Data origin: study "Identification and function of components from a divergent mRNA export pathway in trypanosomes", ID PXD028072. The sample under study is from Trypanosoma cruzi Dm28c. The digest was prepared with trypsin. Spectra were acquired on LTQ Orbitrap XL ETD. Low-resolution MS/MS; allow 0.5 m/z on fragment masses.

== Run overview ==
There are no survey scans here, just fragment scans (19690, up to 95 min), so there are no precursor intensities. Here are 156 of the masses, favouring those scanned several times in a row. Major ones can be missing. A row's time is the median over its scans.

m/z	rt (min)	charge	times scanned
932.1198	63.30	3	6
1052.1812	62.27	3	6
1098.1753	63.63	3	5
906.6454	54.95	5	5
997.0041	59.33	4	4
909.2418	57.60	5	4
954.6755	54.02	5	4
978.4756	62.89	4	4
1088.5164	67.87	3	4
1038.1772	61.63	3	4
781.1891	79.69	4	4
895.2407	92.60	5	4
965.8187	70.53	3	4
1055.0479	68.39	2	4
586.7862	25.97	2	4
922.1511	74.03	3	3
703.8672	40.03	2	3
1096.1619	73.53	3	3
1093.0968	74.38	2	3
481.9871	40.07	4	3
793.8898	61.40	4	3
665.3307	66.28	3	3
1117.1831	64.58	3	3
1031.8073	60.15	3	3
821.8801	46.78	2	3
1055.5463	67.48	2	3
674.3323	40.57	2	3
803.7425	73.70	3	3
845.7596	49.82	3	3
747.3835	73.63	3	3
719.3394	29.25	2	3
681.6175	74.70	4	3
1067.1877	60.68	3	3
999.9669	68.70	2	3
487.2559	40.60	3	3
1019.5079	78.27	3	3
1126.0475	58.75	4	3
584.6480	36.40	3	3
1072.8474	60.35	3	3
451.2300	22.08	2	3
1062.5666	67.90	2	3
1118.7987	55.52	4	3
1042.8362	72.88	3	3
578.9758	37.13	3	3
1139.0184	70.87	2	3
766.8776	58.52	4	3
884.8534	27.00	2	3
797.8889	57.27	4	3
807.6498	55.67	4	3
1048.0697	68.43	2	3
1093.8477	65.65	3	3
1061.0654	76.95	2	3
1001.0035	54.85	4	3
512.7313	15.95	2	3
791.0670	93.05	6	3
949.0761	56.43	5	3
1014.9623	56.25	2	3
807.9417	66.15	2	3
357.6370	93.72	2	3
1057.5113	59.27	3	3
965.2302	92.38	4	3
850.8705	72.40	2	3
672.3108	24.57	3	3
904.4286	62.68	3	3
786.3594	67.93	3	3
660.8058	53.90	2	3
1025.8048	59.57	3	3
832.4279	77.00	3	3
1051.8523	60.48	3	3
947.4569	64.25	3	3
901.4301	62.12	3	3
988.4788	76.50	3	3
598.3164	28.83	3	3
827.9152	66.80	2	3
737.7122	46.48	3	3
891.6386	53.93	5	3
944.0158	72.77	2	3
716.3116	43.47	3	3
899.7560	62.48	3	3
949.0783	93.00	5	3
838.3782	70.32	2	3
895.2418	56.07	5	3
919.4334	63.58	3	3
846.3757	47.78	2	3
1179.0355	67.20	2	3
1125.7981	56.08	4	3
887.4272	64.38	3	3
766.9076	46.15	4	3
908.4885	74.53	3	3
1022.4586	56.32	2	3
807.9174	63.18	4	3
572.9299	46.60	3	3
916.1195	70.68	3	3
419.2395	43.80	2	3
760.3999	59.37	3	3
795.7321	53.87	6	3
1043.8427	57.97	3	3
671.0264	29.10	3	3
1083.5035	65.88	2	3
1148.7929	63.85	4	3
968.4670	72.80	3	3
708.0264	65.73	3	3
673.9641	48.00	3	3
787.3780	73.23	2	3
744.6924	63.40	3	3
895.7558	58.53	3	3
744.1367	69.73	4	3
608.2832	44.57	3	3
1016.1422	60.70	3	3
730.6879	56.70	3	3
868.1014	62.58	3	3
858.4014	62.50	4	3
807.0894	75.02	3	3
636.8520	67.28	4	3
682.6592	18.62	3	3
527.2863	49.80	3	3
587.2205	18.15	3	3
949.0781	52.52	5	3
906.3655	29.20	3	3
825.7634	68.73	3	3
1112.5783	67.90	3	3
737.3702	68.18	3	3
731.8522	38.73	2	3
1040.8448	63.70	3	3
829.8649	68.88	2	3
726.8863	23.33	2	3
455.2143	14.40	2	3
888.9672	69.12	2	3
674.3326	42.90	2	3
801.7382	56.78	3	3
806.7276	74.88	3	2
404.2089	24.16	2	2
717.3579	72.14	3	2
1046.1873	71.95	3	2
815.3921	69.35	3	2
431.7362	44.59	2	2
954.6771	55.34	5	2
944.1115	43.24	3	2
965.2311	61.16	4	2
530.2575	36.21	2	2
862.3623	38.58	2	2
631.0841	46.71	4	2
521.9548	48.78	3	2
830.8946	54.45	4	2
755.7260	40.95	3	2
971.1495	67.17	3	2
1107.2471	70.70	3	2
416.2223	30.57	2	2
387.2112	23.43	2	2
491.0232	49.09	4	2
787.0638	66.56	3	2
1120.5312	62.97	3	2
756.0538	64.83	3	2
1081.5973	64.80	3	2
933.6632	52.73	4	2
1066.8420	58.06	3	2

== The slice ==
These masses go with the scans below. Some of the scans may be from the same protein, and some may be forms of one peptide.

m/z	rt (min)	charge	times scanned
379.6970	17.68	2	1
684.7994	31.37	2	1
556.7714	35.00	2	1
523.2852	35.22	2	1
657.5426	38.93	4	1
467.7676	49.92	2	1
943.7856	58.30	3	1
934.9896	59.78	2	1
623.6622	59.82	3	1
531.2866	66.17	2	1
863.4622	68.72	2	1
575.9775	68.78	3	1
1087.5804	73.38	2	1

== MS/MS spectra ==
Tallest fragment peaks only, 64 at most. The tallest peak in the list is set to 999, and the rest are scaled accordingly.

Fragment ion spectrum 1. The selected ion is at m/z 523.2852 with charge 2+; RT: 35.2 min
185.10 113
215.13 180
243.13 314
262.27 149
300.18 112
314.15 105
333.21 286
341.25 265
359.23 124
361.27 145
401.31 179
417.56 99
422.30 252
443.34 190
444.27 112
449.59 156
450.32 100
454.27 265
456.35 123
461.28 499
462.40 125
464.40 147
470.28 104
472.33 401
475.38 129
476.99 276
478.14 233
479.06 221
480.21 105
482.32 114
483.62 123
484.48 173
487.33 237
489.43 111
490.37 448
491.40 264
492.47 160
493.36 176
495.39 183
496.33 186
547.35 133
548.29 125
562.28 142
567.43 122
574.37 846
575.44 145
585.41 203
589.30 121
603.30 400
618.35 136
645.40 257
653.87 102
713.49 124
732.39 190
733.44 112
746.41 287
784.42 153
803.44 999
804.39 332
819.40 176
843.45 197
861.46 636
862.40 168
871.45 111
Plausible peptides:
- AIDTALQASR | 0.99
From: Multifunctional fusion protein (TCDM_09940, V5ANS4)
Matched peaks: 262.27: y2; 333.21: y3; 461.28: y4; 574.37: y5; 645.40: y6; 746.41: y7; 861.46: y8; 185.10: b2; 300.18: b3; 401.31: b4; 472.33: b5; 585.41: b6; 713.49: b7; 784.42: b8; 871.45: b9; 454.27: b5-H2O; 843.45: y8-H2O or a9; 462.40: y4 M+1; 575.44: y5 M+1; 862.40: y8 M+1

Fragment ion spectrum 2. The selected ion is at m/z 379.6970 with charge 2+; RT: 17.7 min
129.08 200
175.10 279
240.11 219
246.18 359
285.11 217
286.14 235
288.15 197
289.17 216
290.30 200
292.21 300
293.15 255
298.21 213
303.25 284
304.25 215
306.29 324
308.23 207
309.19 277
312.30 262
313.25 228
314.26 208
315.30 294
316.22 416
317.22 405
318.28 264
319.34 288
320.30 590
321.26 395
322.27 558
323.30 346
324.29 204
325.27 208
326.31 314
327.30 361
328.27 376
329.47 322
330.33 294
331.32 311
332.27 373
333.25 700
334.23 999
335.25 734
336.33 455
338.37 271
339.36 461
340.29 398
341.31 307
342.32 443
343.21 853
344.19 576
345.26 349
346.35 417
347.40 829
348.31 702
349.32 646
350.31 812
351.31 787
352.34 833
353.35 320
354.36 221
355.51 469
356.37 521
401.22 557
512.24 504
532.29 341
Plausible peptides: none found

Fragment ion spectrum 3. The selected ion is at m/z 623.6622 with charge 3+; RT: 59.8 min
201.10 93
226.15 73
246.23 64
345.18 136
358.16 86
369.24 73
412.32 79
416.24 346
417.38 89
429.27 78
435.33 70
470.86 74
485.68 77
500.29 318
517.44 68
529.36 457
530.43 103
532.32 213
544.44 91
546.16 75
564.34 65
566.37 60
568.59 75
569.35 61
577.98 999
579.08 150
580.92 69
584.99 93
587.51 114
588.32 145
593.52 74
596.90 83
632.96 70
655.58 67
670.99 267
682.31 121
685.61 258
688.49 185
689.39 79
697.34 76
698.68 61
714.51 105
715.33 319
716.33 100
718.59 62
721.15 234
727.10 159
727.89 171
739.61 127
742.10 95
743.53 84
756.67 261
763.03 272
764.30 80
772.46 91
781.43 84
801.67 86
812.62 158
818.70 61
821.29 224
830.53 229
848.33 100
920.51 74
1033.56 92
Plausible peptides:
- DLEAASQPQVSDVLAVAR | 0.99
From: Pyruvate dehydrogenase E1 component subunit beta (TCDM_03948, V5DIT8)
Matched peaks: 246.23: y2; 345.18: y3; 416.24: y4; 529.36: y5; 743.53: y7; 830.53: y8; 577.98: y11^2; 685.61: y13^2; 721.15: y14^2; 756.67: y15^2; 821.29: y16^2; 358.16: b3; 429.27: b4; 500.29: b5; 715.33: b7; 470.86: b9^2; 670.99: b13^2; 763.03: b15^2; 632.96: y12-H2O^2; 697.34: b7-H2O; 201.10: a2; 417.38: y4 M+1; 530.43: y5 M+1; 716.33: b7 M+1

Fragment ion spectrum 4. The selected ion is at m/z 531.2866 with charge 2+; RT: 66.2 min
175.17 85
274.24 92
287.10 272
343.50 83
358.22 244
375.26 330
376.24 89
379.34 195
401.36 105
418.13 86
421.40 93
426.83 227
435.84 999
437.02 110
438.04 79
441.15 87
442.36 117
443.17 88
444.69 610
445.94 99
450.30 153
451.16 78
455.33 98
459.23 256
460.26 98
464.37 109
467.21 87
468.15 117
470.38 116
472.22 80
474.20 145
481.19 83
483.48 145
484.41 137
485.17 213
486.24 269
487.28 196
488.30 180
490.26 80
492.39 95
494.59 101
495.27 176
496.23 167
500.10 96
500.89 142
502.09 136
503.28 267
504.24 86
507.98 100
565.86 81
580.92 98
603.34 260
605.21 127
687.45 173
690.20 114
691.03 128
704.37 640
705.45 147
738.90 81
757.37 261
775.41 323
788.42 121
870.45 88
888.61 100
Plausible peptides:
- [Acetyl]-MLATDLTVR | 0.99
From: Ribonucleoside-diphosphate reductase (TCDM_04552, V5DH46)
Matched peaks: 175.17: y1; 274.24: y2; 375.26: y3; 488.30: y4; 603.34: y5; 704.37: y6; 775.41: y7; 888.61: y8; 444.69: y8^2; 287.10: b2; 358.22: b3; 459.23: b4; 788.42: b7; 757.37: y7-H2O; 435.84: y8-H2O^2; 376.24: y3 M+1; 460.26: b4 M+1; 705.45: y6 M+1

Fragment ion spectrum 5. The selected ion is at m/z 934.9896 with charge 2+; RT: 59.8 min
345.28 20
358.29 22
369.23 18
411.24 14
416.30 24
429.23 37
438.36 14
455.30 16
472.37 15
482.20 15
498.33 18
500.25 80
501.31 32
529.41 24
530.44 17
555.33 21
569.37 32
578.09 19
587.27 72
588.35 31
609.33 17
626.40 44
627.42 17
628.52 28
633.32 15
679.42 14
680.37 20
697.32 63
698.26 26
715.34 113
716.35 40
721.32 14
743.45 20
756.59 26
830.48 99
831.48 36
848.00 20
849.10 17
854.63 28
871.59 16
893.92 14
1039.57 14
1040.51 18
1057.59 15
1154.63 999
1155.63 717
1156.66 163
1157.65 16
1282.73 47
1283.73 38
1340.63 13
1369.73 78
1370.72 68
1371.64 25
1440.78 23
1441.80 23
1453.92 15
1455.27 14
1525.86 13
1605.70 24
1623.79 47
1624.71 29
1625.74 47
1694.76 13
The same neutral mass as scan 3, at another charge and at about the same time. Recurring here: scan 3's b4, b5, b7, y3, y4, y7, y8 and y15^2.
Plausible peptides:
- DLEAASQPQVSDVLAVAR | 0.99
From: Pyruvate dehydrogenase E1 component subunit beta (TCDM_03948, V5DIT8)
Matched peaks: 345.28: y3; 416.30: y4; 628.52: y6; 743.45: y7; 830.48: y8; 1154.63: y11; 1282.73: y12; 1369.73: y13; 1440.78: y14; 756.59: y15^2; 358.29: b3; 429.23: b4; 500.25: b5; 587.27: b6; 715.34: b7; 1340.63: b13; 411.24: b4-H2O; 697.32: b7-H2O; 1605.70: b16-H2O; 501.31: b5 M+1; 588.35: b6 M+1; 716.35: b7 M+1; 831.48: y8 M+1; 1155.63: y11 M+1; 1283.73: y12 M+1; 1370.72: y13 M+1; 1441.80: y14 M+1

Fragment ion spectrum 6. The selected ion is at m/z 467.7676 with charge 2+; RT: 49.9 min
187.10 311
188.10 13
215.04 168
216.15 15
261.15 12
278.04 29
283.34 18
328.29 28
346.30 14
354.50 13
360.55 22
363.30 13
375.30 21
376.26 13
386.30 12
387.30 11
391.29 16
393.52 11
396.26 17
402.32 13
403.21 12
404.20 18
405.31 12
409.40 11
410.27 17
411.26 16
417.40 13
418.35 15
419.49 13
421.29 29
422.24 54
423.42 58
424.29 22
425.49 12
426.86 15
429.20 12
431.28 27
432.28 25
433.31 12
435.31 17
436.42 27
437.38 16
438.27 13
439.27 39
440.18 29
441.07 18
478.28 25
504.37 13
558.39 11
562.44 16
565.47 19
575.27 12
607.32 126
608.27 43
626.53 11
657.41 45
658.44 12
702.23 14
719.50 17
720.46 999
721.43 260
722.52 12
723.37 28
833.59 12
Plausible peptides:
- TIIESIMK | 0.99
From: Pyruvate dehydrogenase E1 component subunit beta (TCDM_03948, V5DIT8)
Matched peaks: 278.04: y2; 478.28: y4; 607.32: y5; 720.46: y6; 215.04: b2; 328.29: b3; 657.41: b6; 439.27: b4-H2O; 187.10: a2; 608.27: y5 M+1; 658.44: b6 M+1; 721.43: y6 M+1

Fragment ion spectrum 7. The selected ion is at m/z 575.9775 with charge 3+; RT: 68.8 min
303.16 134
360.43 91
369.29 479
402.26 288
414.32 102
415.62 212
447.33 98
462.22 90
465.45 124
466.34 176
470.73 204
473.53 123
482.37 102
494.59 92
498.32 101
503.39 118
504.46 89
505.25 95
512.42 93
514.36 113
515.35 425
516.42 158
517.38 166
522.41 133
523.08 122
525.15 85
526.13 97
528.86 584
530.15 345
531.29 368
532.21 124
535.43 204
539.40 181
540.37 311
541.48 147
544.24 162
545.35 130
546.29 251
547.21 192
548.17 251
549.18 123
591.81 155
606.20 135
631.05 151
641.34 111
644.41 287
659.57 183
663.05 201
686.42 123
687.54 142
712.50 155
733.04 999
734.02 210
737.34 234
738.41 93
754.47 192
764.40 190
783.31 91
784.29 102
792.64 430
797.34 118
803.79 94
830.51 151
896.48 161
Plausible peptides:
- AAPLLSDEVWEIVQR | 0.99
From: Ribonucleoside-diphosphate reductase (TCDM_04552, V5DH46)
Matched peaks: 303.16: y2; 402.26: y3; 515.35: y4; 644.41: y5; 830.51: y6; 465.45: y7^2; 530.15: y8^2; 631.05: y10^2; 687.54: y11^2; 792.64: y13^2; 466.34: b5; 797.34: b8; 896.48: b9; 663.05: b12^2; 712.50: b13^2; 516.42: y4 M+1

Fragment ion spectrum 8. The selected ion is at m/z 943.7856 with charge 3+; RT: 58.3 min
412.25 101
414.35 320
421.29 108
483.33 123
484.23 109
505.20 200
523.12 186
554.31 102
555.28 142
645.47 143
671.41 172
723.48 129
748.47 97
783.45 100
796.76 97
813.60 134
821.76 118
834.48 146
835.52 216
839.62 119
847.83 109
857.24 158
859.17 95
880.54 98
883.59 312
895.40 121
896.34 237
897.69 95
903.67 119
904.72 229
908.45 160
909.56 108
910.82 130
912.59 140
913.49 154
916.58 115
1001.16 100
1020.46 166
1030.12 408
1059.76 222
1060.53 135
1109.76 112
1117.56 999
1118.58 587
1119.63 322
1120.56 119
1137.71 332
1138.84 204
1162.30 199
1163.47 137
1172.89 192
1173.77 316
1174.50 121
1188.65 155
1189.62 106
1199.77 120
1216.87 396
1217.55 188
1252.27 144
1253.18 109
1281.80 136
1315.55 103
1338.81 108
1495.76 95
Plausible peptides:
- GPN[Deamidated]GASAGVAAQHSQC[Carbamidomethyl]FAPWYASVPGLK | 0.40
- GPNGASAGVAAQ[Deamidated]HSQC[Carbamidomethyl]FAPWYASVPGLK | 0.30
- GPNGASAGVAAQHSQ[Deamidated]C[Carbamidomethyl]FAPWYASVPGLK | 0.20
Localization is not certain.
From: Pyruvate dehydrogenase E1 component subunit beta (TCDM_03948, V5DIT8)
Matched peaks, taking the likeliest candidate: 414.35: y4; 671.41: y7; 834.48: y8; 1020.46: y9; 1117.56: y10; 1188.65: y11; 1495.76: y13; 1059.76: y19^2; 1137.71: y21^2; 1216.87: y23^2; 1252.27: y24^2; 783.45: b10; 821.76: b17^2; 857.24: b18^2; 1199.77: b24-H2O^2; 1118.58: y10 M+1; 1189.62: y11 M+1

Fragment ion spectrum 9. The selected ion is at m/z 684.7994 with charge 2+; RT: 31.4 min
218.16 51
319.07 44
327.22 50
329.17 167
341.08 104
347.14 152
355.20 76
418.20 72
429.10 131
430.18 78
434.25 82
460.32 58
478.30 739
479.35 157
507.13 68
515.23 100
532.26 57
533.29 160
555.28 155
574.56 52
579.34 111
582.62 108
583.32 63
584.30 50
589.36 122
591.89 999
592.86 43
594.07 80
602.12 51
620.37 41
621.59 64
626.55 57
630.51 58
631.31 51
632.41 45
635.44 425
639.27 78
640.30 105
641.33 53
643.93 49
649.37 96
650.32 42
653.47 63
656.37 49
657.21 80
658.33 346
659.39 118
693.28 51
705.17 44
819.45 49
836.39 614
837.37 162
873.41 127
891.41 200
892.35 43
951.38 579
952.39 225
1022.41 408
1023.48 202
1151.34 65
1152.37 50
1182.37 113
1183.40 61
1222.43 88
Plausible peptides:
- VSC[Carbamidomethyl]ADC[Carbamidomethyl]PTPYAK | 0.99
From: Pyruvate dehydrogenase E1 component subunit beta (TCDM_03948, V5DIT8)
Matched peaks: 218.16: y2; 478.30: y4; 579.34: y5; 836.39: y7; 951.38: y8; 1022.41: y9; 1182.37: y10; 591.89: y10^2; 635.44: y11^2; 347.14: b3; 418.20: b4; 533.29: b5; 693.28: b6; 891.41: b8; 1151.34: b10; 1222.43: b11; 460.32: y4-H2O; 819.45: y7-NH3; 329.17: b3-H2O; 515.23: b5-H2O; 873.41: b8-H2O; 319.07: a3; 479.35: y4 M+1; 837.37: y7 M+1; 892.35: b8 M+1; 952.39: y8 M+1; 1023.48: y9 M+1; 1152.37: b10 M+1; 1183.40: y10 M+1

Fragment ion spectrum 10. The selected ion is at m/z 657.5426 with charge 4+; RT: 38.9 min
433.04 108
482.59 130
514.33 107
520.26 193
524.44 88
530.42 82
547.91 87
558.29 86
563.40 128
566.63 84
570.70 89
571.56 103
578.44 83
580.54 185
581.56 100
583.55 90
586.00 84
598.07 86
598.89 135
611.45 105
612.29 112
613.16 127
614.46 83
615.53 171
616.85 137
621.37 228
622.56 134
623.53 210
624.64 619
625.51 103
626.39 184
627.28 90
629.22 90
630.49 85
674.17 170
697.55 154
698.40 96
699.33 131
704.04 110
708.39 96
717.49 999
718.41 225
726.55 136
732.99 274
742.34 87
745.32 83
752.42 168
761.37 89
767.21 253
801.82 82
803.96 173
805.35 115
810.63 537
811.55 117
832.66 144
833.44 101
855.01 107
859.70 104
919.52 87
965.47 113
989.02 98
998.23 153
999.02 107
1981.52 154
Plausible peptides: not identified

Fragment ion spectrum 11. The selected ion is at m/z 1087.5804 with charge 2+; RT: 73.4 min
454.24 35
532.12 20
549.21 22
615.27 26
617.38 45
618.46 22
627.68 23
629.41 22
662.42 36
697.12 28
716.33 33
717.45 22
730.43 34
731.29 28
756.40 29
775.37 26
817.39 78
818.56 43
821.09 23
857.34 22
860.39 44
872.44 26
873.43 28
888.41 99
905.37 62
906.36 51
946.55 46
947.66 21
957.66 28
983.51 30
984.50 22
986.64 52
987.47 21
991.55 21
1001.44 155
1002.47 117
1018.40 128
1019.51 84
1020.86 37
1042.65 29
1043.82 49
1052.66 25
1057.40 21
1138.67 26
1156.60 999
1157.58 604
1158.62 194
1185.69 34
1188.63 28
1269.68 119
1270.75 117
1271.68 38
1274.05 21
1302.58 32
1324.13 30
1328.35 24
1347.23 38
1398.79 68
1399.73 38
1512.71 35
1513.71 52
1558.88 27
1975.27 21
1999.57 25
Plausible peptides:
- FLIC[Carbamidomethyl]QNEIPLETTLDVLR | 0.99
From: Ribokinase (TCDM_01953, V5BXE5)
Matched peaks: 615.27: y5; 716.33: y6; 817.39: y7; 946.55: y8; 1156.60: y10; 1269.68: y11; 1398.79: y12; 1512.71: y13; 821.09: y14^2; 957.66: y16^2; 662.42: b5; 905.37: b7; 1018.40: b8; 1138.67: y10-H2O; 888.41: b7-NH3; 1001.44: b8-NH3; 818.56: y7 M+1; 947.66: y8 M+1; 1002.47: b8-NH3 M+1; 1019.51: b8 M+1; 1157.58: y10 M+1; 1270.75: y11 M+1; 1399.73: y12 M+1

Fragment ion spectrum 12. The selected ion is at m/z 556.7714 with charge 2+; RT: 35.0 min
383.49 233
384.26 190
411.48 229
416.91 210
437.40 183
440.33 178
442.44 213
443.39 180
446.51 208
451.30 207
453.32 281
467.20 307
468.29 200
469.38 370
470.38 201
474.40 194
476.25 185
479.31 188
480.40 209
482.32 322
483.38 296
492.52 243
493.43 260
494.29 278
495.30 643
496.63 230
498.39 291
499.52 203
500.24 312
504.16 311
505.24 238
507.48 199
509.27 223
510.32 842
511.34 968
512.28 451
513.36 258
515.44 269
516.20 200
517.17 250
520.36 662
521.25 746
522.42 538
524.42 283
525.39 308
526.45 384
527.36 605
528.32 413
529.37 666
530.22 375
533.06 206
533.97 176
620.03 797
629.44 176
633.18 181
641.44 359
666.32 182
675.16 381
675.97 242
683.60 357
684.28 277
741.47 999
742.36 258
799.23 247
Plausible peptides: no reliable match

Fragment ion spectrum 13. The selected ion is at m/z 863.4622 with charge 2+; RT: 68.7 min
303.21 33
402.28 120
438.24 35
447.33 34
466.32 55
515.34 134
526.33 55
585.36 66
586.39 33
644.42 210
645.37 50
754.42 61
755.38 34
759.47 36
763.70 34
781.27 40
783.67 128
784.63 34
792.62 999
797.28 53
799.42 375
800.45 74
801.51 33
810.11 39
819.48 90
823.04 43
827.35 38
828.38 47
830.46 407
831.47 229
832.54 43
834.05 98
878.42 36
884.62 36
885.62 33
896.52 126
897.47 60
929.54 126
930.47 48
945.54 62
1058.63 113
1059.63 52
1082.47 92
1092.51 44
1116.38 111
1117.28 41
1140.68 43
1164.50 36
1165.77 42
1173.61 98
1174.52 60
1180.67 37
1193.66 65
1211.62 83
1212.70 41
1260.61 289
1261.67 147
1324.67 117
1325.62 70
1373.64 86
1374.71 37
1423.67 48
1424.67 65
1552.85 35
Same neutral mass as scan 7, in a different charge state and at about the same time. Recurring here: scan 7's b8, b9, y2, y3, y4, y5, y6 and y13^2.
Plausible peptides:
- AAPLLSDEVWEIVQR | 0.99
From: Ribonucleoside-diphosphate reductase (TCDM_04552, V5DH46)
Matched peaks: 303.21: y2; 402.28: y3; 515.34: y4; 644.42: y5; 830.46: y6; 929.54: y7; 1058.63: y8; 1173.61: y9; 1260.61: y10; 1373.64: y11; 792.62: y13^2; 466.32: b5; 797.28: b8; 896.52: b9; 1082.47: b10; 1211.62: b11; 1324.67: b12; 1423.67: b13; 783.67: y13-H2O^2; 878.42: b9-H2O; 1193.66: b11-H2O; 438.24: a5; 645.37: y5 M+1; 831.47: y6 M+1; 897.47: b9 M+1; 930.47: y7 M+1; 1059.63: y8 M+1; 1174.52: y9 M+1; 1212.70: b11 M+1; 1261.67: y10 M+1; 1325.62: b12 M+1; 1374.71: y11 M+1

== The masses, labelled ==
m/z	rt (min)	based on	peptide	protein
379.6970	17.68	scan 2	unlabelled	-
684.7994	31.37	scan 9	VSC[Carbamidomethyl]ADC[Carbamidomethyl]PTPYAK	Pyruvate dehydrogenase E1 component subunit beta (V5DIT8)
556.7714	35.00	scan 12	unlabelled	-
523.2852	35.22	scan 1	AIDTALQASR	Multifunctional fusion protein (V5ANS4)
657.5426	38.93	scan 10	unlabelled	-
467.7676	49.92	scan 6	TIIESIMK	Pyruvate dehydrogenase E1 component subunit beta (V5DIT8)
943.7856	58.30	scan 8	GPN[Deamidated]GASAGVAAQHSQC[Carbamidomethyl]FAPWYASVPGLK (site uncertain)	Pyruvate dehydrogenase E1 component subunit beta (V5DIT8)
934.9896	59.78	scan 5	DLEAASQPQVSDVLAVAR	Pyruvate dehydrogenase E1 component subunit beta (V5DIT8)
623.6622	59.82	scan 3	DLEAASQPQVSDVLAVAR	Pyruvate dehydrogenase E1 component subunit beta (V5DIT8)
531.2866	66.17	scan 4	[Acetyl]-MLATDLTVR	Ribonucleoside-diphosphate reductase (V5DH46)
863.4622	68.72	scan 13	AAPLLSDEVWEIVQR	Ribonucleoside-diphosphate reductase (V5DH46)
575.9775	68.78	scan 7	AAPLLSDEVWEIVQR	Ribonucleoside-diphosphate reductase (V5DH46)
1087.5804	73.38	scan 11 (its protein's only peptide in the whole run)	FLIC[Carbamidomethyl]QNEIPLETTLDVLR	Ribokinase (V5BXE5) (rests on one peptide)

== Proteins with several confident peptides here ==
- Scans 3, 5, 6, 8 and 9: 4 peptides of Pyruvate dehydrogenase E1 component subunit beta (TCDM_03948, V5DIT8). These scans cover residues 135-162, 267-274 and 314-343 of its 347 residues.
- Scans 4, 7 and 13: 2 peptides of Ribonucleoside-diphosphate reductase (TCDM_04552, V5DH46). These scans cover residues 1-9 and 117-131 of its 796 residues.